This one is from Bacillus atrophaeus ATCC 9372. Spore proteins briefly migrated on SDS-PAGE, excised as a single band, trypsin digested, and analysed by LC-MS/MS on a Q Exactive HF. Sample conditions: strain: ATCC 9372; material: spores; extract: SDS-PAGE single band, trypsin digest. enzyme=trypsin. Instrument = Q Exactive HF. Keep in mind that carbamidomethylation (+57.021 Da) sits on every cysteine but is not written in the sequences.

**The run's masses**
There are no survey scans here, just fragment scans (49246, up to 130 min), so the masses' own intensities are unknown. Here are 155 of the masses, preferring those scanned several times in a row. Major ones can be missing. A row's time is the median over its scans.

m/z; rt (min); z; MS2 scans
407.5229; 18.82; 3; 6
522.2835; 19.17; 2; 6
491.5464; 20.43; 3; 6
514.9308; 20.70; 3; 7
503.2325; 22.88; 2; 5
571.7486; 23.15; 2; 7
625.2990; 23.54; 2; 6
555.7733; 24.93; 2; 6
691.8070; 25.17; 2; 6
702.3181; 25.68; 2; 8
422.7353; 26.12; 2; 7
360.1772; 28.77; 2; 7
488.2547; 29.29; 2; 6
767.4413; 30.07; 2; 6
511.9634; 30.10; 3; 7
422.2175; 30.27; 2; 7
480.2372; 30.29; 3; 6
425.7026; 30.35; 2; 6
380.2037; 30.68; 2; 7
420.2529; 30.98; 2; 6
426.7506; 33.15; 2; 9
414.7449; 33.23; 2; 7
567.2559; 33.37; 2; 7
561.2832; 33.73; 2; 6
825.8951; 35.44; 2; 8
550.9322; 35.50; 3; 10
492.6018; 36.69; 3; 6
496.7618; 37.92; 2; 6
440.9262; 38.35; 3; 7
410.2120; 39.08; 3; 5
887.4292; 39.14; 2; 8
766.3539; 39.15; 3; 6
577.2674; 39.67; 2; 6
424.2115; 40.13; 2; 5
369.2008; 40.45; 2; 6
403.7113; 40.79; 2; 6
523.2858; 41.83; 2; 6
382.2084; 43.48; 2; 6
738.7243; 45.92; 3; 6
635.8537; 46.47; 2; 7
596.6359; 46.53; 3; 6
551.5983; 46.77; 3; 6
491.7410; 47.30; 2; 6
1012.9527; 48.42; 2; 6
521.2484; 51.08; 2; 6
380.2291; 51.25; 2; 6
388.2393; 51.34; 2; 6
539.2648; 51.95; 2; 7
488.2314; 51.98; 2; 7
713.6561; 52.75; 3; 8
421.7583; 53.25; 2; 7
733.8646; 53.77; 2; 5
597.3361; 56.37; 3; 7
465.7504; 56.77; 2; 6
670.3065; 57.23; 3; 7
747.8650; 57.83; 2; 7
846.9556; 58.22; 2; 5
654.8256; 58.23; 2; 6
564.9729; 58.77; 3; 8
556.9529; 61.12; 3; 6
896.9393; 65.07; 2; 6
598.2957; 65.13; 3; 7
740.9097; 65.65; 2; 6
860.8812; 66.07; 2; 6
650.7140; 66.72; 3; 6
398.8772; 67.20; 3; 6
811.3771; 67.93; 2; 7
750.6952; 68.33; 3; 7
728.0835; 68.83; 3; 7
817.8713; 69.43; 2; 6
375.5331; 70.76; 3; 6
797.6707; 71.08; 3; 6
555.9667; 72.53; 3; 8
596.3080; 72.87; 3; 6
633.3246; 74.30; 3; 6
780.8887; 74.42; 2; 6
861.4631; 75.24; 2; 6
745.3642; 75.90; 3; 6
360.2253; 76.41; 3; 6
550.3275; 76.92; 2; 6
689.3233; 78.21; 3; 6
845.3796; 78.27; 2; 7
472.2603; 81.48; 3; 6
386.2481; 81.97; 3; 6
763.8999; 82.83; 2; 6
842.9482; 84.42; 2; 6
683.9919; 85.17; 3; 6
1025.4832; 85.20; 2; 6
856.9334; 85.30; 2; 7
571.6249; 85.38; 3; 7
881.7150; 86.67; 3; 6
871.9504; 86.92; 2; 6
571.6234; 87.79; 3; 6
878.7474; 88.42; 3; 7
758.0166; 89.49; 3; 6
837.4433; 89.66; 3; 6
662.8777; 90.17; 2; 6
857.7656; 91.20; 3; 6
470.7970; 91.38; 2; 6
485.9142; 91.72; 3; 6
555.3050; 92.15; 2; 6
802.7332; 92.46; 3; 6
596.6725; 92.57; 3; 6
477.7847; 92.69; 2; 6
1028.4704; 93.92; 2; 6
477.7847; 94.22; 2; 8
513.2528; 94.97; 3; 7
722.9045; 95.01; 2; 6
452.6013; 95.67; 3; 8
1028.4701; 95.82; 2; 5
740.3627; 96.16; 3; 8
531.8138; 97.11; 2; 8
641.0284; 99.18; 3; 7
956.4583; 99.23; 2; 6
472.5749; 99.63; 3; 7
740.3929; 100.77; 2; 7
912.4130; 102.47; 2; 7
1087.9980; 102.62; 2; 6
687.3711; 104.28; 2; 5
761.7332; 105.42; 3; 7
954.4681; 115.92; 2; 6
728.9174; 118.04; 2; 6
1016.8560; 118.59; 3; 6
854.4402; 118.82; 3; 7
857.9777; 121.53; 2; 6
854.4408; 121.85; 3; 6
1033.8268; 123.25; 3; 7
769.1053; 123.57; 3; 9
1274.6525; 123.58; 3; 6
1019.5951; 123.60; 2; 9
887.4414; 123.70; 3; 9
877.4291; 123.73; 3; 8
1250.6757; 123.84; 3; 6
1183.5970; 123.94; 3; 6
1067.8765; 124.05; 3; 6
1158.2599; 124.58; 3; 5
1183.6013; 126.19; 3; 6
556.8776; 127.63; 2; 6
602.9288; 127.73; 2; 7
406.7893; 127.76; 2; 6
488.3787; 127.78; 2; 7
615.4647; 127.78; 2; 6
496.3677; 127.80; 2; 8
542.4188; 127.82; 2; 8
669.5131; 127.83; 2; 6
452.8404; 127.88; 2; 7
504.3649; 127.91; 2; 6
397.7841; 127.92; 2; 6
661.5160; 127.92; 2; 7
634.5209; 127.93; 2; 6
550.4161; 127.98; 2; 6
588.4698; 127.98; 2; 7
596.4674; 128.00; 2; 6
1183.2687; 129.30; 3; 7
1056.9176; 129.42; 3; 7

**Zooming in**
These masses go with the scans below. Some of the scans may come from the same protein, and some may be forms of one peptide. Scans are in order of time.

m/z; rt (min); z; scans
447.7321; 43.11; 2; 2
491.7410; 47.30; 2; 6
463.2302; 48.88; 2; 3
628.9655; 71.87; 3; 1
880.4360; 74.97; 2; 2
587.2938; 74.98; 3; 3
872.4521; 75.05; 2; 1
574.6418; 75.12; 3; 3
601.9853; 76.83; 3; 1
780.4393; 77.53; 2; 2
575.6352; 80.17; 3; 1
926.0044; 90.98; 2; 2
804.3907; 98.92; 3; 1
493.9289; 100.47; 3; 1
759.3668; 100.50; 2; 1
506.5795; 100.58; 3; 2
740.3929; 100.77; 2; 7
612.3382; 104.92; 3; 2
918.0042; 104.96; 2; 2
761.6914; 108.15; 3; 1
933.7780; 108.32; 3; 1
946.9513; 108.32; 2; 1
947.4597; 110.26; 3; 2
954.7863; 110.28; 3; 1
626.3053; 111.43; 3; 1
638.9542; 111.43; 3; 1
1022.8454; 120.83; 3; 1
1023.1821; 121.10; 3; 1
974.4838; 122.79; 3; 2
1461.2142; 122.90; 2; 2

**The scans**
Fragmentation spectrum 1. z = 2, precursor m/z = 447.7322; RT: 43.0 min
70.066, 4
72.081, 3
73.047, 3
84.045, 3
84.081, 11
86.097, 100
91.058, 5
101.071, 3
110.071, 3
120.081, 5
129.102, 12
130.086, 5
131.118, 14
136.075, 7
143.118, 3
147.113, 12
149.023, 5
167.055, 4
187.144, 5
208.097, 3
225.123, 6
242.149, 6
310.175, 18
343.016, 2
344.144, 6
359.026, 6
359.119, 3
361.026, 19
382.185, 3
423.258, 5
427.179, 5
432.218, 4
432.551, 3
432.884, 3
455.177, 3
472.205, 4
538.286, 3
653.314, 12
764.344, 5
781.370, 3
Suggested sequence: LQDDIYK
Estimated probability: 0.99
Other possibilities: none found
Protein: Acetyl-coenzyme A carboxylase carboxyl transferase subunit alpha (accA, A0ABM5LZV7)
Ions assigned: {"immonium Q-NH3": 84.045, "immonium K-NH3": 84.081, "immonium L/I": 86.097, "immonium Q": 101.071, "y1-H2O+": 129.102, "y1-NH3+": 130.086, "immonium Y": 136.075, "y1+": 147.113, "b2-NH3+": 225.123, "b2+": 242.149, "y2+": 310.175, "DDI internal": 344.144, "QDD internal": 359.119, "y6-H2O++": 382.185, "y3+": 423.258, "b4-NH3+": 455.177, "b4+": 472.205, "y4+": 538.286, "y5+": 653.314, "y6-NH3+": 764.344, "y6+": 781.370}

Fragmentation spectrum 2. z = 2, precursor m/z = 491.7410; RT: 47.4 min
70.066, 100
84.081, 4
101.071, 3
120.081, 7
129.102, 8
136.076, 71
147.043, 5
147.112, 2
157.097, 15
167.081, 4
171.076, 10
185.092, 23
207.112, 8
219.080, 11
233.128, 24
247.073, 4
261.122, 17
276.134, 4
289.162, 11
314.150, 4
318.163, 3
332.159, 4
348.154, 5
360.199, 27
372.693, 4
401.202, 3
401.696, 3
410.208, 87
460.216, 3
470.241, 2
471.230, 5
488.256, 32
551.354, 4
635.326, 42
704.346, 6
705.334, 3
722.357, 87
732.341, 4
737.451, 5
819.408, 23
Suggested sequence: YPSFQAGRG
Estimated probability: 0.99
Other possibilities: none found
Protein: Glucose-1-dehydrogenase (BATR1942_20675, A0ABM5M4J9)
Ions assigned: {"immonium P": 70.066, "immonium Q": 101.071, "immonium F": 120.081, "immonium Y": 136.076, "PS-CO internal": 157.097, "PS-H2O internal": 167.081, "PS internal": 185.092, "a2+": 233.128, "b2+": 261.122, "FQ internal": 276.134, "y3+": 289.162, "PSF-H2O internal": 314.150, "y6++": 318.163, "PSF internal": 332.159, "b3+": 348.154, "y4+": 360.199, "y8-H2O++": 401.202, "y8-NH3++": 401.696, "y8++": 410.208, "PSFQ internal": 460.216, "y5-NH3+": 471.230, "y5+": 488.256, "y6+": 635.326, "y7-H2O+": 704.346, "y7-NH3+": 705.334, "y7+": 722.357, "y8+": 819.408}

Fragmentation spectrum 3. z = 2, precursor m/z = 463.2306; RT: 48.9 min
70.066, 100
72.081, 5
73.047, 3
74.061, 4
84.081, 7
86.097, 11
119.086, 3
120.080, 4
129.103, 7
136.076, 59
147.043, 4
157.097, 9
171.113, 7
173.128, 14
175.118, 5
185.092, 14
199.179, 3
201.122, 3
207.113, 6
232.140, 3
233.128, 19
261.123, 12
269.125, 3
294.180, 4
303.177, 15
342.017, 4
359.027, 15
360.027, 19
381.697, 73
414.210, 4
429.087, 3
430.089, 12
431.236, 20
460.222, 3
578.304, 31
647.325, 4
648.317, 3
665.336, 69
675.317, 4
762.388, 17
Relative to scan 2, this peptide measures about 57.02 Da lighter. Recurring here: that scan's b2+. Shifted by that mass: scan 2's y3+ to 232.140 (y2+ here), y4+ to 303.177 (y3+ here), y5+ to 431.236 (y4+ here), y6+ to 578.304 (y5+ here), y7+ to 665.336 (y6+ here).
Suggested sequence: YPSFQAGR
Estimated probability: 0.99
Other possibilities: none found
Protein: Glucose-1-dehydrogenase (BATR1942_20675, A0ABM5M4J9)
Ions assigned: {"immonium P": 70.066, "immonium F": 120.080, "immonium Y": 136.076, "PS-CO internal": 157.097, "y1+": 175.118, "PS internal": 185.092, "y2+": 232.140, "a2+": 233.128, "b2+": 261.123, "y3+": 303.177, "y7++": 381.697, "y4-NH3+": 414.210, "y4+": 431.236, "y5+": 578.304, "y6-H2O+": 647.325, "y6+": 665.336, "y7+": 762.388}

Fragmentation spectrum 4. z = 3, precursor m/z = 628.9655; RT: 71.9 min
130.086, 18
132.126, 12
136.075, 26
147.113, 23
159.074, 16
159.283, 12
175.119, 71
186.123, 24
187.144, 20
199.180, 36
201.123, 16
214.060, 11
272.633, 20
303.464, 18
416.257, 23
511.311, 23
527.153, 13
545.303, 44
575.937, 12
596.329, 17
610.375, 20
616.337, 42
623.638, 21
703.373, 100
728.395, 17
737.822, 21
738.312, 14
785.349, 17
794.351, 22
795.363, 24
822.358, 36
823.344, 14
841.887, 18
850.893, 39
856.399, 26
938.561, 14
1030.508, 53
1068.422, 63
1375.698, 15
Suggested sequence: KFTQDSDMDLSAEIQR selected as M+1
Estimated probability: 0.90
Other possibilities: none found
Protein: Acetyl-coenzyme A carboxylase carboxyl transferase subunit alpha (accA, A0ABM5LZV7)
Ions assigned: {"y1+": 175.119, "y3+": 416.257, "y4+": 545.303, "y5+": 616.337, "y6+": 703.373, "b7+": 822.358, "b9+": 1068.422}

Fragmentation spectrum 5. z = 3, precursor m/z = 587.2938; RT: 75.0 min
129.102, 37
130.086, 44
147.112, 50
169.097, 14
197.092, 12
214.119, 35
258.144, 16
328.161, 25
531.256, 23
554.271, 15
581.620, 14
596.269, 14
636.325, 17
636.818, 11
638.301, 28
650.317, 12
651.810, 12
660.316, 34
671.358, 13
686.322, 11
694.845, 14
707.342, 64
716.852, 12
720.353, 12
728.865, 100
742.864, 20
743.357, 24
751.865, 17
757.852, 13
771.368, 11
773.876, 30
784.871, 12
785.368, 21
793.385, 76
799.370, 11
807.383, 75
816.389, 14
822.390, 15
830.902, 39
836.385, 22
Suggested sequence: VNNIGPGAINTPINAEK with a calcium ion in place of two protons (+37.947 Da); the site is not settled
Estimated probability: 0.40
Other possibilities: another sequence or form 0.60
Protein: Glucose-1-dehydrogenase (BATR1942_20675, A0ABM5M4J9), if the peptide is right
Ions assigned: {"y1-H2O+": 129.102, "y1-NH3+": 130.086, "y1+": 147.112, "b2-NH3+": 197.092, "b2+": 214.119, "b3+": 328.161, "y16+++": 554.271, "precursor-NH3+++": 581.620, "y13-NH3++": 651.810, "y13++": 660.316, "y14++": 716.852, "y15++": 773.876, "y16-NH3++": 822.390, "y16++": 830.902}

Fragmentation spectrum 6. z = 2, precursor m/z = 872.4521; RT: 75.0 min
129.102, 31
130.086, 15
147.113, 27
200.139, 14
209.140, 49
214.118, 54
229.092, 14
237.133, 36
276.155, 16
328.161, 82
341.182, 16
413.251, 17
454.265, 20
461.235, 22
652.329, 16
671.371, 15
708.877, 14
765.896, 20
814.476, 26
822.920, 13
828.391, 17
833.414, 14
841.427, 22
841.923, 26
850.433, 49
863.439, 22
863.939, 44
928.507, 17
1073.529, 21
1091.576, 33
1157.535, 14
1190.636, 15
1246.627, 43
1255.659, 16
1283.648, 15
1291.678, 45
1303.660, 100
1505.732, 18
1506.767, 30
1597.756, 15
Suggested sequence: no confident match

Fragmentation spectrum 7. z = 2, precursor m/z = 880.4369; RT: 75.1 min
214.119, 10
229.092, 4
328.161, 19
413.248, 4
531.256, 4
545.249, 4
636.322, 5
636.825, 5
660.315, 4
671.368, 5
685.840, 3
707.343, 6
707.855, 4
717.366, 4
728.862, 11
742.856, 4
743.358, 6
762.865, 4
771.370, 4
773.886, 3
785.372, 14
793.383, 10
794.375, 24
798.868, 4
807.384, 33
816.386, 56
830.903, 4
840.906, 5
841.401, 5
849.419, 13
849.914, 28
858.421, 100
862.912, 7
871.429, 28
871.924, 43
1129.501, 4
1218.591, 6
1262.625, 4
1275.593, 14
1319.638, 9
Suggested sequence: VNNIGPGAINTPINAEK + a calcium ion in place of two protons (+37.947 Da) (site open)
Estimated probability: 0.35
Other possibilities: another sequence or form 0.65
Protein: Glucose-1-dehydrogenase (BATR1942_20675, A0ABM5M4J9), if the peptide is right
Ions assigned: {"b2+": 214.119, "b3+": 328.161, "y13++": 660.315, "y14-H2O++": 707.855, "y15++": 773.886, "y16++": 830.903, "precursor-H2O++": 871.429, "precursor-NH3++": 871.924, "y12+": 1262.625, "y13+": 1319.638}

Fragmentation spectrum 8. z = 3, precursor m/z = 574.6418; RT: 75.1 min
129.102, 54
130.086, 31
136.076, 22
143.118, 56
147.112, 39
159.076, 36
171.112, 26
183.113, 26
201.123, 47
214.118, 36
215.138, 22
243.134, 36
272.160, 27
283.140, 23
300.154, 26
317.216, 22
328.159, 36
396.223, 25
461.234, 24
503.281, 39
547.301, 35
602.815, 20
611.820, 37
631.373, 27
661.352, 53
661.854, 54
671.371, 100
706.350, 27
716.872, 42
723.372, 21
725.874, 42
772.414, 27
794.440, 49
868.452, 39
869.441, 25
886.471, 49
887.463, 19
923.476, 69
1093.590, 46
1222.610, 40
Suggested sequence: VNNIGPGAINTPINAEK
Estimated probability: 0.99
Other possibilities: none found
Protein: Glucose-1-dehydrogenase (BATR1942_20675, A0ABM5M4J9)
Ions assigned: {"y1-H2O+": 129.102, "y1-NH3+": 130.086, "y1+": 147.112, "b2+": 214.118, "GPGA internal": 283.140, "b3+": 328.159, "PINA internal": 396.223, "y4+": 461.234, "y6+": 671.371, "b8-NH3+": 706.350, "b8+": 723.372, "y7+": 772.414, "y8-H2O+": 868.452, "y8-NH3+": 869.441, "y8+": 886.471}
Probably mixed in: TGIEVEGIEYKGEGIK (3+, m/z 574.64): b2+ 159.076, b3+ 272.160, y3+ 317.216, y5+ 503.281, y6+ 631.373, y7+ 794.440, y8+ 923.476, y10+ 1093.590

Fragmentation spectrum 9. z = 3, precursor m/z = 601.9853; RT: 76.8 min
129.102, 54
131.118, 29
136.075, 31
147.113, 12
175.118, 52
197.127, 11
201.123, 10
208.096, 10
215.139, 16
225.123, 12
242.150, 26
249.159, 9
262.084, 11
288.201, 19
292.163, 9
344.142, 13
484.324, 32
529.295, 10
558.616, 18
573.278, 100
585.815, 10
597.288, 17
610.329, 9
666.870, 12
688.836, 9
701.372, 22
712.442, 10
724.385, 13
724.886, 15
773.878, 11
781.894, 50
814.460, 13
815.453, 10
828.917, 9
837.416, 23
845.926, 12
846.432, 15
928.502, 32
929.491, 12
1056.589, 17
Suggested sequence: LQDDIYKNLKPWDR
Estimated probability: 0.99
Other possibilities: none found
Protein: Acetyl-coenzyme A carboxylase carboxyl transferase subunit alpha (accA, A0ABM5LZV7)
Ions assigned: {"immonium Y": 136.075, "y1+": 175.118, "b2-NH3+": 225.123, "b2+": 242.150, "YK internal": 292.163, "DDI internal": 344.142, "KNLK internal": 484.324, "y4+": 573.278, "y9++": 610.329, "y10++": 666.870, "y5+": 701.372, "y11++": 724.385, "y11++ isotope": 724.886, "y12++": 781.894, "y6+": 814.460, "y13-NH3++": 837.416, "y13++": 845.926, "y13++ isotope": 846.432, "y7+": 928.502, "y8+": 1056.589}

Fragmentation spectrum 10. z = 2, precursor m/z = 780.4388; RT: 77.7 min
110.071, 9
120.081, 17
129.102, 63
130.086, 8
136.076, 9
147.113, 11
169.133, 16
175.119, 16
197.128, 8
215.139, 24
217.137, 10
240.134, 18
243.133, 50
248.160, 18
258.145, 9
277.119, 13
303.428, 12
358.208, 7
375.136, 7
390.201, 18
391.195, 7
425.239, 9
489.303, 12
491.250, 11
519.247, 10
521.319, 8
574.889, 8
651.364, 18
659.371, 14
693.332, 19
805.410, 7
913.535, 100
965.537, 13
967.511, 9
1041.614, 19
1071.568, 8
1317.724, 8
Suggested sequence: LEFEKPVVELQTK
Estimated probability: 0.99
Other possibilities: none found
Protein: Acetyl-coenzyme A carboxylase carboxyl transferase subunit alpha (accA, A0ABM5LZV7)
Ions assigned: {"immonium F": 120.081, "y1-H2O+": 129.102, "y1-NH3+": 130.086, "y1+": 147.113, "PV-CO internal": 169.133, "PV internal": 197.128, "a2+": 215.139, "EK-H2O internal": 240.134, "b2+": 243.133, "y2+": 248.160, "EK internal": 258.145, "EF internal": 277.119, "y3-H2O+": 358.208, "b3+": 390.201, "PVVE internal": 425.239, "y4+": 489.303, "a4+": 491.250, "b4+": 519.247, "y9++": 521.319, "y11++": 659.371, "y8+": 913.535, "b9+": 1071.568, "y11+": 1317.724}

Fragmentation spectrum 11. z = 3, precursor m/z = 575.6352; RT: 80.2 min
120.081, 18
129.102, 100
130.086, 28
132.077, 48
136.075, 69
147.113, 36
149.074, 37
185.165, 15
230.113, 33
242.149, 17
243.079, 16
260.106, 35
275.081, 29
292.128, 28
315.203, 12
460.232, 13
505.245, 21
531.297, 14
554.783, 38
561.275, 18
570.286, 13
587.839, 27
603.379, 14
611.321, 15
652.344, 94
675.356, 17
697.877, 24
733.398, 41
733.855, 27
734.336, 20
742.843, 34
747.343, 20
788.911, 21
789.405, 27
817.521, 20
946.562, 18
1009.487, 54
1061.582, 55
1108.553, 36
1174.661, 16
Suggested sequence: MQAGYIDETLKQSLK
Estimated probability: 0.99
Other possibilities: none found
Protein: Acetyl-coenzyme A carboxylase carboxyl transferase subunit alpha (accA, A0ABM5LZV7)
Ions assigned: {"y1-H2O+": 129.102, "y1-NH3+": 130.086, "immonium Y": 136.075, "y1+": 147.113, "b2-NH3+": 243.079, "b2+": 260.106, "AGY internal": 292.128, "y9++": 531.297, "y10++": 587.839, "y5+": 603.379, "y12++": 697.877, "y13++": 733.398, "y14-NH3++": 788.911, "y7+": 817.521, "y8+": 946.562, "y9+": 1061.582, "y10+": 1174.661}
Probably mixed in: NCTGAIVGYHPFGGFK (3+, m/z 575.61): b2+ 275.081, y6+ 652.344, y7+ 789.405, y9+ 1009.487, y10+ 1108.553

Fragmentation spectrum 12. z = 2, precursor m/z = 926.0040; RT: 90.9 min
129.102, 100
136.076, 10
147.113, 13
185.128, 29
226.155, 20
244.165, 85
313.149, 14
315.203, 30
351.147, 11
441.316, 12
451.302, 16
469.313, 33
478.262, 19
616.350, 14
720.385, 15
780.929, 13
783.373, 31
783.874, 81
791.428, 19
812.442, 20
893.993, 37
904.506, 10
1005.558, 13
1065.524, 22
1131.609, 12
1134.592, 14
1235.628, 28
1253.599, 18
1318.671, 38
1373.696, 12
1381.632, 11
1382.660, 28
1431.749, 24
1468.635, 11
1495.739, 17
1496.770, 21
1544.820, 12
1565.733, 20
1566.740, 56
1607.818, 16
Suggested sequence: GGIKLM[+15.9949]TETLALEYAPK
Estimated probability: 0.99
Other possibilities: none found
Protein: Glucose-1-dehydrogenase (BATR1942_20675, A0ABM5M4J9)
Ions assigned: {"y1-H2O+": 129.102, "immonium Y": 136.076, "y1+": 147.113, "y2-H2O+": 226.155, "y2+": 244.165, "y3+": 315.203, "a5+": 441.316, "b5-H2O+": 451.302, "b5+": 469.313, "y4+": 478.262, "b6+": 616.350, "y6+": 720.385, "y7+": 791.428, "y14++": 812.442, "precursor-CH4SO++": 893.993, "y8+": 904.506, "y9+": 1005.558, "b11+": 1131.609, "y10+": 1134.592, "y11+": 1235.628, "y12+": 1382.660, "b15+": 1607.818}

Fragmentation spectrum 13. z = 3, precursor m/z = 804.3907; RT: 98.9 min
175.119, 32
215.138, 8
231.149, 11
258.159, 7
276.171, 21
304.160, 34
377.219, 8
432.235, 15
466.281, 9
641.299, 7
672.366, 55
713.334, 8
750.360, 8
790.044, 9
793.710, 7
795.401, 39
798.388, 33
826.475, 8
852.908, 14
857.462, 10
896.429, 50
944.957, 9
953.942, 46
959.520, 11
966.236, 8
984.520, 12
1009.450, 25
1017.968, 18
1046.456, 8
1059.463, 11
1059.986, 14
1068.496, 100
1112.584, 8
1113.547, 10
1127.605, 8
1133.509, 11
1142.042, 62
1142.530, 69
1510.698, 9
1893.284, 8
Suggested sequence: KFTQDSDMDLSAEIQRLEER
Estimated probability: 0.99
Other possibilities: none found
Protein: Acetyl-coenzyme A carboxylase carboxyl transferase subunit alpha (accA, A0ABM5LZV7)
Ions assigned: {"y1+": 175.119, "b2-H2O+": 258.159, "b2+": 276.171, "y2+": 304.160, "b3+": 377.219, "y11++": 672.366, "y13++": 795.401, "precursor-H2O+++": 798.388, "y14++": 852.908, "y15++": 896.429, "y16++": 953.942, "y17-NH3++": 1009.450, "y17++": 1017.968, "y18-NH3++": 1059.986, "y18++": 1068.496, "y19-NH3++": 1133.509}

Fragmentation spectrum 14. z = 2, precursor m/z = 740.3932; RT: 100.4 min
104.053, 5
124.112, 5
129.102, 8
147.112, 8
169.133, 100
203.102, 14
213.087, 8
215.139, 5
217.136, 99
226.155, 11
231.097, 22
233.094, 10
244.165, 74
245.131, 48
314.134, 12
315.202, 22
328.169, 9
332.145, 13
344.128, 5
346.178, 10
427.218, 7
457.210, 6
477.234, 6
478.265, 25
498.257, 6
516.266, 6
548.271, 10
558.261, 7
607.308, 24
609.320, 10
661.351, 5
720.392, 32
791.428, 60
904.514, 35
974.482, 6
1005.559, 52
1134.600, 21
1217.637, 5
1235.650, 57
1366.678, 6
Compared with scan 12, the neutral mass is about 371.22 Da lighter. Recurring here: scan 12's y3+, y4+, y6+, y7+, y8+, y9+, y10+ and y11+. Shifted by that mass: that scan's b6+ to 245.131 (b2+ here).
Suggested sequence: LMTETLALEYAPK
Estimated probability: 0.99
Other possibilities: none found
Protein: Glucose-1-dehydrogenase (BATR1942_20675, A0ABM5M4J9)
Ions assigned: {"immonium M": 104.053, "y1-H2O+": 129.102, "y1+": 147.112, "TE-CO internal": 203.102, "TE-H2O internal": 213.087, "TL internal": 215.139, "a2+": 217.136, "y2-H2O+": 226.155, "TE internal": 231.097, "MT internal": 233.094, "y2+": 244.165, "b2+": 245.131, "TET-H2O internal": 314.134, "y3+": 315.202, "b3-H2O+": 328.169, "TET internal": 332.145, "b3+": 346.178, "b4-H2O+": 457.210, "ALEY internal": 477.234, "y4+": 478.265, "b5-H2O+": 558.261, "y5+": 607.308, "y11-H2O++": 609.320, "y6+": 720.392, "y7+": 791.428, "y8+": 904.514, "y9+": 1005.559, "y10+": 1134.600, "y11-H2O+": 1217.637, "y11+": 1235.650, "y12+": 1366.678}

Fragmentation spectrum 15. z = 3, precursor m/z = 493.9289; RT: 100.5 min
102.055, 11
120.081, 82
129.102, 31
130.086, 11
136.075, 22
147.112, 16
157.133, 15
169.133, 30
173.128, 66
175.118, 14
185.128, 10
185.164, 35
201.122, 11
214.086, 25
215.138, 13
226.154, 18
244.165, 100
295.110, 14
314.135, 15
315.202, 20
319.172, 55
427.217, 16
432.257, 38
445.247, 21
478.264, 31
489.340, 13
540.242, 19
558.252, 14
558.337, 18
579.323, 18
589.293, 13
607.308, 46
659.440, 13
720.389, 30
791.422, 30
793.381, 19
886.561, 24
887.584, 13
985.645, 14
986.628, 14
Same neutral mass as scan 14, at another charge and at about the same time. Shared peaks include that scan's y1+, y2+, y3+, y4+, y5+, y6+ and y7+.
Suggested sequence: LMTETLALEYAPK
Estimated probability: 0.99
Other possibilities: none found
Protein: Glucose-1-dehydrogenase (BATR1942_20675, A0ABM5M4J9)
Ions assigned: {"immonium E": 102.055, "y1-H2O+": 129.102, "y1-NH3+": 130.086, "immonium Y": 136.075, "y1+": 147.112, "y2-H2O+": 226.154, "y2+": 244.165, "y3+": 315.202, "y4+": 478.264, "b5-H2O+": 558.252, "y5-H2O+": 589.293, "y5+": 607.308, "y6+": 720.389, "y7+": 791.422}

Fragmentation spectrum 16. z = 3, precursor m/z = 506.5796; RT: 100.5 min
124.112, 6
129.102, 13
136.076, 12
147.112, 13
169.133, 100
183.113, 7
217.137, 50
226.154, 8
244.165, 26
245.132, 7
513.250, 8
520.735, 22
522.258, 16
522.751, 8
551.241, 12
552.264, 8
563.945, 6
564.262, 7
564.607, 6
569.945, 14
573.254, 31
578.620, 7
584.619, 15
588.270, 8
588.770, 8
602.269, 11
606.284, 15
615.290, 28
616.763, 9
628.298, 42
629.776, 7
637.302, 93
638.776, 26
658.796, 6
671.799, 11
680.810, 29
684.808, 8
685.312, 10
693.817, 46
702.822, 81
Suggested sequence: LMTETLALEYAPK with a calcium ion in place of two protons (+37.947 Da) (unlocalised)
Estimated probability: 0.40
Other possibilities: another sequence or form 0.60
Protein: Glucose-1-dehydrogenase (BATR1942_20675, A0ABM5M4J9), if the peptide is right
Ions assigned: {"y1-H2O+": 129.102, "immonium Y": 136.076, "y1+": 147.112, "a2+": 217.137, "y2-H2O+": 226.154, "y2+": 244.165, "b2+": 245.132, "y9-H2O++": 513.250, "y9++": 522.258, "y11-H2O++": 628.298, "y11++": 637.302, "y12-H2O++": 693.817, "y12++": 702.822}

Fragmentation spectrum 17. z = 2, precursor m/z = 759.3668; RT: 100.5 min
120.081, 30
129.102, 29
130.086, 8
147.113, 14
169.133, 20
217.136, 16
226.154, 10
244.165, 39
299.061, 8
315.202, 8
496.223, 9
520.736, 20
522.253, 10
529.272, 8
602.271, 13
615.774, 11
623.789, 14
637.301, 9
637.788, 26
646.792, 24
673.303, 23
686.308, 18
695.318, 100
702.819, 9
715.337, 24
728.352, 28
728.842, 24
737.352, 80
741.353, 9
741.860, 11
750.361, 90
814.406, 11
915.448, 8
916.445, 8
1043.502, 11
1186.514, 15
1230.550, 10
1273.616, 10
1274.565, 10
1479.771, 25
Relative to scan 14, the neutral mass is about 37.95 Da heavier. Recurring here: that scan's y1+, y2+ and y3+. Shifted by that mass: that scan's y9+ to 1043.502, y11+ to 1273.616.
Suggested sequence: LMTETLALEYAPK + a calcium ion in place of two protons (+37.947 Da) (site open)
Estimated probability: 0.90
Other possibilities: none found
Protein: Glucose-1-dehydrogenase (BATR1942_20675, A0ABM5M4J9)
Ions assigned: {"y1-H2O+": 129.102, "y1-NH3+": 130.086, "y1+": 147.113, "a2+": 217.136, "y2-H2O+": 226.154, "y2+": 244.165, "y3+": 315.202, "y9++": 522.253, "y11++": 637.301, "y12++": 702.819, "precursor-H2O++": 750.361, "y9+": 1043.502, "y11+": 1273.616, "b11+": 1274.565}

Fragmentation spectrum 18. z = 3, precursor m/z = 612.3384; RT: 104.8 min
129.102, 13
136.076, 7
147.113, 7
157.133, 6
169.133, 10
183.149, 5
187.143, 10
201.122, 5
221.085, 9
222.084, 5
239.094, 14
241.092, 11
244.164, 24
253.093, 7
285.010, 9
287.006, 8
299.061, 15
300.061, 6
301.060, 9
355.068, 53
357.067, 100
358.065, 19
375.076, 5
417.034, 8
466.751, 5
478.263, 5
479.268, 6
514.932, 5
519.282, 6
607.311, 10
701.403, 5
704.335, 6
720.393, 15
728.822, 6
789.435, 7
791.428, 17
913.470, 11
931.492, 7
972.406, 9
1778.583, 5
Relative to scan 12, this peptide measures about 16.00 Da lighter. Shared peaks include scan 12's y1+, y2+, y4+, y6+ and y7+.
Suggested sequence: GGIKLMTETLALEYAPK
Estimated probability: 0.99
Other possibilities: none found
Protein: Glucose-1-dehydrogenase (BATR1942_20675, A0ABM5M4J9)
Ions assigned: {"y1-H2O+": 129.102, "immonium Y": 136.076, "y1+": 147.113, "y2+": 244.164, "y4+": 478.263, "y5+": 607.311, "b7+": 701.403, "y6+": 720.393, "y7+": 791.428, "b9-H2O+": 913.470, "b9+": 931.492}

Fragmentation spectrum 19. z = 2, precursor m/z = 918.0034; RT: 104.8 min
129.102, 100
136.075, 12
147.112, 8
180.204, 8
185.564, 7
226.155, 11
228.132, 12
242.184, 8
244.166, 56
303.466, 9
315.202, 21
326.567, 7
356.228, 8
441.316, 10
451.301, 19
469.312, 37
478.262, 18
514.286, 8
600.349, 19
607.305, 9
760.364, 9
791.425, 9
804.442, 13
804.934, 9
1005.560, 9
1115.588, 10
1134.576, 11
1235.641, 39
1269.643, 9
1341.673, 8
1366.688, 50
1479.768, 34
The same neutral mass as scan 18, at another charge and at about the same time. Recurring here: scan 18's y1+, y2+, y4+, y5+ and y7+.
Suggested sequence: GGIKLMTETLALEYAPK
Estimated probability: 0.99
Other possibilities: none found
Protein: Glucose-1-dehydrogenase (BATR1942_20675, A0ABM5M4J9)
Ions assigned: {"y1-H2O+": 129.102, "immonium Y": 136.075, "y1+": 147.112, "y2-H2O+": 226.155, "b3+": 228.132, "IK internal": 242.184, "y2+": 244.166, "y3+": 315.202, "b4+": 356.228, "a5+": 441.316, "b5-H2O+": 451.301, "b5+": 469.312, "y4+": 478.262, "b6+": 600.349, "y5+": 607.305, "y7+": 791.425, "y14++": 804.442, "y9+": 1005.560, "b11+": 1115.588, "y11+": 1235.641, "y12+": 1366.688, "y13+": 1479.768}

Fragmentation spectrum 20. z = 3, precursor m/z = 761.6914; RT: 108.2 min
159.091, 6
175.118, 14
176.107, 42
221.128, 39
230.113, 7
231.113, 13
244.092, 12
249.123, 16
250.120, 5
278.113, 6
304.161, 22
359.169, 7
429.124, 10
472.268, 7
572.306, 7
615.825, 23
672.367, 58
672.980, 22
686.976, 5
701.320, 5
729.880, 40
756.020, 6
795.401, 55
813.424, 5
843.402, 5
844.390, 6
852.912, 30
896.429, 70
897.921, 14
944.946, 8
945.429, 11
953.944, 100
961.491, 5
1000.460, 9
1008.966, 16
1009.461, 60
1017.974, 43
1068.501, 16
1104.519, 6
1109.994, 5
Relative to scan 13, this peptide measures about 128.10 Da lighter. The peaks in common include that scan's y2+, y11++, y13++, y14++, y15++, y16++, y17++ and y18++. Shifted by that mass: scan 13's b3+ to 249.123 (b2+ here).
Suggested sequence: FTQDSDMDLSAEIQRLEER
Estimated probability: 0.99
Other possibilities: none found
Protein: Acetyl-coenzyme A carboxylase carboxyl transferase subunit alpha (accA, A0ABM5LZV7)
Ions assigned: {"y1+": 175.118, "a2+": 221.128, "TQ internal": 230.113, "b2-H2O+": 231.113, "QD internal": 244.092, "b2+": 249.123, "y2+": 304.161, "b3-H2O+": 359.169, "y7++": 472.268, "y9++": 572.306, "y10++": 615.825, "y11++": 672.367, "y12++": 729.880, "precursor-NH3+++": 756.020, "y13++": 795.401, "y6-NH3+": 813.424, "y14++": 852.912, "y15++": 896.429, "y16-H2O++": 944.946, "y16-NH3++": 945.429, "y16++": 953.944, "y17-H2O++": 1008.966, "y17-NH3++": 1009.461, "y17++": 1017.974, "y18++": 1068.501}

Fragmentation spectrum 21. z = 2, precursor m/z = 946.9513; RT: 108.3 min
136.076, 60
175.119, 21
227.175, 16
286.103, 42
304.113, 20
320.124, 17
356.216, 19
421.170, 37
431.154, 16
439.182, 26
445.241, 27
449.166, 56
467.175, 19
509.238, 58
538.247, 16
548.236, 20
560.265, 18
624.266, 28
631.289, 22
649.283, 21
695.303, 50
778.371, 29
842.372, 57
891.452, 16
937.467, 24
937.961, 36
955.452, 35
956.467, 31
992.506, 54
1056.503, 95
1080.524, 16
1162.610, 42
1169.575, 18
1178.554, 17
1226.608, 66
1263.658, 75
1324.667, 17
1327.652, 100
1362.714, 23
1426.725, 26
Suggested sequence: ESSYVTGITLFADGGM[+15.9949]TK
Estimated probability: 0.99
Other possibilities: none found
Protein: Glucose-1-dehydrogenase (BATR1942_20675, A0ABM5M4J9)
Ions assigned: {"immonium Y": 136.076, "b3-H2O+": 286.103, "b3+": 304.113, "a4+": 439.182, "y5-CH4SO+": 445.241, "b4-H2O+": 449.166, "b4+": 467.175, "y5+": 509.238, "b5-H2O+": 548.236, "y6-CH4SO+": 560.265, "y6+": 624.266, "b6-H2O+": 649.283, "y7+": 695.303, "y8-CH4SO+": 778.371, "y8+": 842.372, "y9-CH4SO+": 891.452, "y9+": 955.452, "y10-CH4SO+": 992.506, "y10+": 1056.503, "y12-CH4SO+": 1162.610, "y11+": 1169.575, "y12+": 1226.608, "y13-CH4SO+": 1263.658, "y13+": 1327.652, "y14+": 1426.725}

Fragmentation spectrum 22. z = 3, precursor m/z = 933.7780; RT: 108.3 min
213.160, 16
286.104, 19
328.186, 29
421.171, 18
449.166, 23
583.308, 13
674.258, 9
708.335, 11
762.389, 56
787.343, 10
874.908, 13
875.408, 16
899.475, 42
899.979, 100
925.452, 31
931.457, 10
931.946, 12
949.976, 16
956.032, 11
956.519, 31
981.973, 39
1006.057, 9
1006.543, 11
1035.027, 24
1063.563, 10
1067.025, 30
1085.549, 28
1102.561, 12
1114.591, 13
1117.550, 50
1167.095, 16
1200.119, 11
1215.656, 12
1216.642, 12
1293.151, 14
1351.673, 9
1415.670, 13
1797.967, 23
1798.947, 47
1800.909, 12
Suggested sequence: ESSYVTGITLFADGGM[+15.9949]TKYPSFQAGR
Estimated probability: 0.90
Other possibilities: none found
Protein: Glucose-1-dehydrogenase (BATR1942_20675, A0ABM5M4J9)
Ions assigned: {"b3-H2O+": 286.104, "b4-H2O+": 449.166, "y13++": 708.335, "y7+": 762.389, "y16++": 874.908, "y16++ isotope": 875.408, "y8+": 925.452, "y17++": 931.457, "y18-CH4SO++": 949.976, "y18++": 981.973, "y20-CH4SO++": 1035.027, "y20++": 1067.025, "y21-CH4SO++": 1085.549, "y21++": 1117.550, "y13-CH4SO+": 1351.673, "y13+": 1415.670}
Probably mixed in: VIDAGDTDVLPGSLLDIHQFTEANKK (3+, m/z 932.82): b2+ 213.160, b3+ 328.186, b8+ 787.343, y9+ 1102.561, y10+ 1215.656

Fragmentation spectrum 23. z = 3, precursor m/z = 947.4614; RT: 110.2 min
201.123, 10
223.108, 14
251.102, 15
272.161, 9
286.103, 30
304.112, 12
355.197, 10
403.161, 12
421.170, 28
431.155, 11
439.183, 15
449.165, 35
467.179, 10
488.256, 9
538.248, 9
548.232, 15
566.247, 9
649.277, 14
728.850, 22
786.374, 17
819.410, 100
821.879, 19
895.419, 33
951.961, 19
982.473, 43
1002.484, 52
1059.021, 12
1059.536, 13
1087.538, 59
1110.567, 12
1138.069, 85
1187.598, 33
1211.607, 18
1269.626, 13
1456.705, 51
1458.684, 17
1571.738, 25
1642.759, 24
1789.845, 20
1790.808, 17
Compared with scan 22, the neutral mass is about 41.05 Da heavier. Shifted by that mass, divided by the ion's charge: that scan's y13+ to 1456.705 (y14+ here), y13++ to 728.850 (y14++ here), y16++ to 895.419 (y17++ here), y17++ to 951.961 (y18++ here), y18++ to 1002.484 (y19++ here).
Suggested sequence: ESSYVTGITLFADGGMTKYPSFQAGRG
Estimated probability: 0.99
Other possibilities: none found
Protein: Glucose-1-dehydrogenase (BATR1942_20675, A0ABM5M4J9)
Ions assigned: {"VT internal": 201.123, "SY-CO internal": 223.108, "SY internal": 251.102, "TGI internal": 272.161, "b3-H2O+": 286.103, "b3+": 304.112, "a4+": 439.183, "b4-H2O+": 449.165, "b4+": 467.179, "y5+": 488.256, "a5+": 538.248, "b5-H2O+": 548.232, "b5+": 566.247, "b6-H2O+": 649.277, "y14++": 728.850, "y15++": 786.374, "y8+": 819.410, "y16++": 821.879, "y17++": 895.419, "y18++": 951.961, "y9+": 982.473, "y19++": 1002.484, "y20++": 1059.021, "y21++": 1087.538, "y10+": 1110.567, "y22++": 1138.069, "y23++": 1187.598, "y11+": 1211.607, "b12+": 1269.626, "y14+": 1456.705, "y15+": 1571.738, "y16+": 1642.759, "y17+": 1789.845}

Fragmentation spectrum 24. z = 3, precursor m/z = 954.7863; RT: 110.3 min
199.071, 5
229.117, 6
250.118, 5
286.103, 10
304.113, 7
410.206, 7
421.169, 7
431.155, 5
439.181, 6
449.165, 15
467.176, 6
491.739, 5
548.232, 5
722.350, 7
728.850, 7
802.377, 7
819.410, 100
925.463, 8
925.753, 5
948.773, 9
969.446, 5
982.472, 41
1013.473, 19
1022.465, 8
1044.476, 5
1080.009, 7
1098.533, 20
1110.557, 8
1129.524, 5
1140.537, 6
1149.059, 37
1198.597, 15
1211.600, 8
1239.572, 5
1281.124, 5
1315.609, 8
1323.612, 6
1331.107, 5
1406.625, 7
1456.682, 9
Against scan 23, this peptide measures about 21.97 Da heavier. Shared peaks include scan 23's b3+, b4+, y8+, y9+, y10+, y11+, y14+ and y14++. Shifted by that mass, divided by the ion's charge: scan 23's y19++ to 1013.473, y21++ to 1098.533, y22++ to 1149.059.
Suggested sequence: ESSYVTGITLFADGGMTKYPSFQAGRG plus a sodium ion in place of a proton (+21.982 Da), site not determined
Estimated probability: 0.90
Other possibilities: none found
Protein: Glucose-1-dehydrogenase (BATR1942_20675, A0ABM5M4J9)
Ions assigned: {"b2-H2O+": 199.071, "b3-H2O+": 286.103, "b3+": 304.113, "y8++": 410.206, "a4+": 439.181, "b4-H2O+": 449.165, "b4+": 467.176, "y9++": 491.739, "b5-H2O+": 548.232, "y7+": 722.350, "y14++": 728.850, "y8-NH3+": 802.377, "y8+": 819.410, "precursor-H2O+++": 948.773, "y9+": 982.472, "y19++": 1013.473, "b19++": 1022.465, "y21++": 1098.533, "y10+": 1110.557, "y22-NH3++": 1140.537, "y22++": 1149.059, "b11+": 1198.597, "y11+": 1211.600, "y25++": 1323.612, "b13+": 1406.625, "y14+": 1456.682}

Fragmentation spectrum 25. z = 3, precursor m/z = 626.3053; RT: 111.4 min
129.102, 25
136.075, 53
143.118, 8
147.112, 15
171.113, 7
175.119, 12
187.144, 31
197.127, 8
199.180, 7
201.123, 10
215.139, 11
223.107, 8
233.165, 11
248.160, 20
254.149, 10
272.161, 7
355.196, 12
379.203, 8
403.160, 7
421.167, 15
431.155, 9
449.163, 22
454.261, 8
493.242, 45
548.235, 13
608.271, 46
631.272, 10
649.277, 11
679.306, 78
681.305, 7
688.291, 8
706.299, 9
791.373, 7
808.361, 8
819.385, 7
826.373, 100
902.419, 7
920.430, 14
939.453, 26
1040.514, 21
Against scan 21, this peptide measures about 15.99 Da lighter. Shifted by that mass: scan 21's y5+ to 493.242, y6+ to 608.271, y7+ to 679.306, y8+ to 826.373, y9+ to 939.453.
Suggested sequence: ESSYVTGITLFADGGMTK
Estimated probability: 0.99
Other possibilities: none found
Protein: Glucose-1-dehydrogenase (BATR1942_20675, A0ABM5M4J9)
Ions assigned: {"y1-H2O+": 129.102, "immonium Y": 136.075, "GI-CO internal": 143.118, "y1+": 147.112, "GI internal": 171.113, "IT-CO internal": 187.144, "IT-H2O internal": 197.127, "VT internal": 201.123, "IT internal": 215.139, "y2+": 248.160, "TGI-H2O internal": 254.149, "TGI internal": 272.161, "y3+": 379.203, "b4-H2O+": 449.163, "y5+": 493.242, "b5-H2O+": 548.235, "y6+": 608.271, "b6-H2O+": 649.277, "y7+": 679.306, "b7-H2O+": 706.299, "y8-H2O+": 808.361, "b8-H2O+": 819.385, "y8+": 826.373, "b9-H2O+": 920.430, "y9+": 939.453, "y10+": 1040.514}

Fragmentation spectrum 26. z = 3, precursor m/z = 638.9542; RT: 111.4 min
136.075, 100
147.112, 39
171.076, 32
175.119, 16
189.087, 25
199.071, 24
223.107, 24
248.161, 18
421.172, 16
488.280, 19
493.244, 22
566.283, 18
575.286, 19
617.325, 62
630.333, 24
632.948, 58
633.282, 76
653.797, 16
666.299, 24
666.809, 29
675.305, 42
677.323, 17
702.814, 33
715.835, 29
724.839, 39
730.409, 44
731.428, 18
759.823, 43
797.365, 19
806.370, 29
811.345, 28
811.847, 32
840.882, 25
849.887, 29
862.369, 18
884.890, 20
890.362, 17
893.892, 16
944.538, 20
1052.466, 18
Suggested sequence: ESSYVTGITLFADGGMTK with a calcium ion in place of two protons (+37.947 Da); the site is not settled
Estimated probability: 0.40
Other possibilities: another sequence or form 0.60
Protein: Glucose-1-dehydrogenase (BATR1942_20675, A0ABM5M4J9), if the peptide is right
Ions assigned: {"immonium Y": 136.075, "y1+": 147.112, "a2+": 189.087, "b2-H2O+": 199.071, "y2+": 248.161, "y5+": 493.244, "precursor-H2O+++": 632.948, "precursor-NH3+++": 633.282, "y13-H2O++": 666.299, "y13++": 675.305, "y14-H2O++": 715.835, "y14++": 724.839, "y15-H2O++": 797.365, "y15++": 806.370, "y16-H2O++": 840.882, "y16++": 849.887, "y17-NH3++": 884.890}

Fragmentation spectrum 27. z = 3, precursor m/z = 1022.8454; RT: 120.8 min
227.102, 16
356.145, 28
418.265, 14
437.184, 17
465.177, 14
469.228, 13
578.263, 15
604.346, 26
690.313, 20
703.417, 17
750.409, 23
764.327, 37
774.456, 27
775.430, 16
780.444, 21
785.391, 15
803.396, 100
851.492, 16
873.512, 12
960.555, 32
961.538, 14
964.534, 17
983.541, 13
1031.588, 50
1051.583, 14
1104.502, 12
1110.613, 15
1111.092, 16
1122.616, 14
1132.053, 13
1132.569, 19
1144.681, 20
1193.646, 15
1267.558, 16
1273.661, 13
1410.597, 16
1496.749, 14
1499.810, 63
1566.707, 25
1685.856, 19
Suggested sequence: KDVESMIPM[+15.9949]GYIGEPEEIASVAVWLASK selected as M+1
Estimated probability: 0.98
Other possibilities: none found
Protein: Glucose-1-dehydrogenase (BATR1942_20675, A0ABM5M4J9)
Ions assigned: {"b2-NH3+": 227.102, "EPE internal": 356.145, "y4+": 418.265, "PM[+15.9949]GY internal": 465.177, "PEEI internal": 469.228, "PM[+15.9949]GYI internal": 578.263, "y5+": 604.346, "b6+": 690.313, "y6+": 703.417, "y14++": 750.409, "y7+": 774.456, "b7-H2O+": 785.391, "b7+": 803.396, "y8+": 873.512, "y9+": 960.555, "y10+": 1031.588, "b10+": 1104.502, "y21++": 1132.053, "y11+": 1144.681, "b11+": 1267.558, "y14+": 1499.810, "b14+": 1566.707, "y16+": 1685.856}

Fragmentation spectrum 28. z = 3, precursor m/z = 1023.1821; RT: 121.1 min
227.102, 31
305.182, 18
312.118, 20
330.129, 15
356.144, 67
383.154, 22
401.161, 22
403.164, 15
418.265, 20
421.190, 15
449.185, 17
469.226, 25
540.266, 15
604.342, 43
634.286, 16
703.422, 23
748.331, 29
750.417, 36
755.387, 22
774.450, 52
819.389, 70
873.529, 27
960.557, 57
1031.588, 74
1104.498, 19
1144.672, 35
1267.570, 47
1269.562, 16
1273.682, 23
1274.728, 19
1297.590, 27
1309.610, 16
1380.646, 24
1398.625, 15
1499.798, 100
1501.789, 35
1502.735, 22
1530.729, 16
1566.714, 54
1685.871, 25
Suggested sequence: KDVESM[+15.9949]IPMGYIGEPEEIASVAVWLASK selected as M+2
Estimated probability: 0.99
Other possibilities: none found
Protein: Glucose-1-dehydrogenase (BATR1942_20675, A0ABM5M4J9)
Ions assigned: {"b2-NH3+": 227.102, "y3+": 305.182, "EPE internal": 356.144, "y4+": 418.265, "PMGY internal": 449.185, "PEEI internal": 469.226, "PEEIA internal": 540.266, "y5+": 604.342, "b11++": 634.286, "y6+": 703.422, "y14++": 750.417, "b7-CH4SO+": 755.387, "y7+": 774.450, "b7+": 819.389, "y8+": 873.529, "y9+": 960.557, "y10+": 1031.588, "b10+": 1104.498, "y11+": 1144.672, "b11+": 1267.570, "b12+": 1380.646, "y14+": 1499.798, "b14+": 1566.714, "y16+": 1685.871}

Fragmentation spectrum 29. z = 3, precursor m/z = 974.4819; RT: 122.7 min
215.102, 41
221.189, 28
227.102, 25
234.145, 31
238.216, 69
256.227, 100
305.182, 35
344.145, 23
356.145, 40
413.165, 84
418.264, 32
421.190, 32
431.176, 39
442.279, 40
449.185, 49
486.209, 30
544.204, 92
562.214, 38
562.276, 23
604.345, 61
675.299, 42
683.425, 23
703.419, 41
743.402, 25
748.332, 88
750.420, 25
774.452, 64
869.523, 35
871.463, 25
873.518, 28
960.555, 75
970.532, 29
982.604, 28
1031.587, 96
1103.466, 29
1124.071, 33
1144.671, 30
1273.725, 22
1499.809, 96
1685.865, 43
Suggested sequence: DVESMIPMGYIGEPEEIASVAVWLASK
Estimated probability: 0.99
Other possibilities: none found
Protein: Glucose-1-dehydrogenase (BATR1942_20675, A0ABM5M4J9)
Ions assigned: {"b2+": 215.102, "EP internal": 227.102, "y2+": 234.145, "y3+": 305.182, "b3+": 344.145, "EPE internal": 356.145, "b4-H2O+": 413.165, "y4+": 418.264, "b4+": 431.176, "PMGY internal": 449.185, "b5-H2O+": 544.204, "b5+": 562.214, "y5+": 604.345, "b6+": 675.299, "y6+": 703.419, "y7+": 774.452, "y8+": 873.518, "y9+": 960.555, "y10+": 1031.587, "y21++": 1124.071, "y11+": 1144.671, "y12+": 1273.725, "y14+": 1499.809, "y16+": 1685.865}

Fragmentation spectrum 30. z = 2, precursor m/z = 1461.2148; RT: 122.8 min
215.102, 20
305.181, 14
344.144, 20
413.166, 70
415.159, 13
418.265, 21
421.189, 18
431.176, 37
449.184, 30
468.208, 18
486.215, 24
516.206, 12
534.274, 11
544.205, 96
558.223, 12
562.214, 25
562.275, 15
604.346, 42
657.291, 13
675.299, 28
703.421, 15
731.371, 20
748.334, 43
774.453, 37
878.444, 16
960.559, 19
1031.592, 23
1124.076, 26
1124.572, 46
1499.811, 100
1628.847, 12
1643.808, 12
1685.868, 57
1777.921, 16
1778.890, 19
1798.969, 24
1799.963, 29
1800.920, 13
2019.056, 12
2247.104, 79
The same neutral mass as scan 29, in a different charge state and at about the same time. Shared peaks include that scan's y5+, y6+, y7+, y9+, y10+, y14+, y16+ and y21++.
Suggested sequence: DVESMIPMGYIGEPEEIASVAVWLASK
Estimated probability: 0.99
Other possibilities: none found
Protein: Glucose-1-dehydrogenase (BATR1942_20675, A0ABM5M4J9)
Ions assigned: {"b2+": 215.102, "y3+": 305.181, "b3+": 344.144, "b4-H2O+": 413.166, "y4+": 418.265, "b4+": 431.176, "PMGY internal": 449.184, "b5-H2O+": 544.205, "b5+": 562.214, "y5+": 604.346, "b6-H2O+": 657.291, "b6+": 675.299, "y6+": 703.421, "y7+": 774.453, "y9+": 960.559, "y10+": 1031.592, "y21++": 1124.076, "y21++ isotope": 1124.572, "y14+": 1499.811, "y15+": 1628.847, "y16+": 1685.868, "y17+": 1798.969, "y17+ isotope": 1799.963, "y19+": 2019.056, "y21+": 2247.104}

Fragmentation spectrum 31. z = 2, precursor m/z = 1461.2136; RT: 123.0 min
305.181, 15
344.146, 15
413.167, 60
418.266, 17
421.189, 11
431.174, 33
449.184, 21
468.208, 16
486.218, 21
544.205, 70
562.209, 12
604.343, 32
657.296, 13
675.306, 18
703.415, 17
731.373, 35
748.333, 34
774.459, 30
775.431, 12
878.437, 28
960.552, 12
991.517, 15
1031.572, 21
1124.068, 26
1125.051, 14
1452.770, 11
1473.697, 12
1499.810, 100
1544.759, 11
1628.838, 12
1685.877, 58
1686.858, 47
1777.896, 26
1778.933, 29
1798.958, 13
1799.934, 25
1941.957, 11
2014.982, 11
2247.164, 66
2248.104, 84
The same precursor as scan 30 and at about the same time. The peaks in common include scan 30's y7+, y9+, y10+, y14+, y15+, y16+, y17+ and y21++.
Suggested sequence: DVESMIPMGYIGEPEEIASVAVWLASK
Estimated probability: 0.99
Other possibilities: none found
Protein: Glucose-1-dehydrogenase (BATR1942_20675, A0ABM5M4J9)
Ions assigned: {"y3+": 305.181, "b3+": 344.146, "b4-H2O+": 413.167, "y4+": 418.266, "b4+": 431.174, "PMGY internal": 449.184, "b5-H2O+": 544.205, "b5+": 562.209, "y5+": 604.343, "b6-H2O+": 657.296, "b6+": 675.306, "y6+": 703.415, "y7+": 774.459, "y9+": 960.552, "y10+": 1031.572, "y21++": 1124.068, "y14+": 1499.810, "y15+": 1628.838, "y16+": 1685.877, "y17+": 1798.958, "y21+": 2247.164}

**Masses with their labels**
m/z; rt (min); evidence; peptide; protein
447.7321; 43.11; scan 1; LQDDIYK; accA
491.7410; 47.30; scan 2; YPSFQAGRG; Glucose-1-dehydrogenase (A0ABM5M4J9)
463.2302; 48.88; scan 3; YPSFQAGR; Glucose-1-dehydrogenase (A0ABM5M4J9)
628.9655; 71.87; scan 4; KFTQDSDMDLSAEIQR selected as M+1; accA
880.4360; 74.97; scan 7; VNNIGPGAINTPINAEK, carrying a calcium ion in place of two protons (+37.947 Da) at an undetermined site (only a guess); Glucose-1-dehydrogenase (A0ABM5M4J9), if the peptide is right
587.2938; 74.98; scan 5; VNNIGPGAINTPINAEK + a calcium ion in place of two protons (+37.947 Da) (site open) (only a guess); Glucose-1-dehydrogenase (A0ABM5M4J9), if the peptide is right
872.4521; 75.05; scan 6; unknown; -
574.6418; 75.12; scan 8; VNNIGPGAINTPINAEK; Glucose-1-dehydrogenase (A0ABM5M4J9)
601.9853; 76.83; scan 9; LQDDIYKNLKPWDR; accA
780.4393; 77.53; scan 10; LEFEKPVVELQTK; accA
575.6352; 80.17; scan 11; MQAGYIDETLKQSLK; accA
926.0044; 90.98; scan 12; GGIKLM[+15.9949]TETLALEYAPK; Glucose-1-dehydrogenase (A0ABM5M4J9)
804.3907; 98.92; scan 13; KFTQDSDMDLSAEIQRLEER; accA
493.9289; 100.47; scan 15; LMTETLALEYAPK; Glucose-1-dehydrogenase (A0ABM5M4J9)
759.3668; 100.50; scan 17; LMTETLALEYAPK, carrying a calcium ion in place of two protons (+37.947 Da) at an undetermined site; Glucose-1-dehydrogenase (A0ABM5M4J9)
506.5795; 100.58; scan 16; LMTETLALEYAPK with a calcium ion in place of two protons (+37.947 Da) (unlocalised) (only a guess); Glucose-1-dehydrogenase (A0ABM5M4J9), if the peptide is right
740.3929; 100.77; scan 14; LMTETLALEYAPK; Glucose-1-dehydrogenase (A0ABM5M4J9)
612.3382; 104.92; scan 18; GGIKLMTETLALEYAPK; Glucose-1-dehydrogenase (A0ABM5M4J9)
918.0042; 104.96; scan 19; GGIKLMTETLALEYAPK; Glucose-1-dehydrogenase (A0ABM5M4J9)
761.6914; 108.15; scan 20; FTQDSDMDLSAEIQRLEER; accA
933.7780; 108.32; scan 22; ESSYVTGITLFADGGM[+15.9949]TKYPSFQAGR; Glucose-1-dehydrogenase (A0ABM5M4J9)
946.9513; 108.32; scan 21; ESSYVTGITLFADGGM[+15.9949]TK; Glucose-1-dehydrogenase (A0ABM5M4J9)
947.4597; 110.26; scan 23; ESSYVTGITLFADGGMTKYPSFQAGRG; Glucose-1-dehydrogenase (A0ABM5M4J9)
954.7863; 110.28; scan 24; ESSYVTGITLFADGGMTKYPSFQAGRG and a sodium ion in place of a proton (+21.982 Da), position not fixed by the fragments; Glucose-1-dehydrogenase (A0ABM5M4J9)
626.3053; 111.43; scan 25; ESSYVTGITLFADGGMTK; Glucose-1-dehydrogenase (A0ABM5M4J9)
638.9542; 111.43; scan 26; ESSYVTGITLFADGGMTK, carrying a calcium ion in place of two protons (+37.947 Da) at an undetermined site (only a guess); Glucose-1-dehydrogenase (A0ABM5M4J9), if the peptide is right
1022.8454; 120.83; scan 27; KDVESMIPM[+15.9949]GYIGEPEEIASVAVWLASK selected as M+1; Glucose-1-dehydrogenase (A0ABM5M4J9)
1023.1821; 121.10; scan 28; KDVESM[+15.9949]IPMGYIGEPEEIASVAVWLASK selected as M+2; Glucose-1-dehydrogenase (A0ABM5M4J9)
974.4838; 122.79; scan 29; DVESMIPMGYIGEPEEIASVAVWLASK; Glucose-1-dehydrogenase (A0ABM5M4J9)
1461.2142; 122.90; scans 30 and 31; DVESMIPMGYIGEPEEIASVAVWLASK; Glucose-1-dehydrogenase (A0ABM5M4J9)

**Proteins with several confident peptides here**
- Scans 1, 4, 9, 10, 11, 13 and 20: 7 peptides of Acetyl-coenzyme A carboxylase carboxyl transferase subunit alpha (accA, A0ABM5LZV7). These scans cover residues 5-17, 23-42, 46-59 and 277-291 of its 325 residues.
- Scans 2, 3, 8, 12, 14, 15, 17, 18, 19, 21, 22, 23, 24, 25, 27, 28, 29, 30 and 31: 10 peptides of Glucose-1-dehydrogenase (BATR1942_20675, A0ABM5M4J9). These scans cover residues 163-179, 183-199 and 207-261 of its 261 residues. Scans 5, 7, 16 and 26 may belong here too.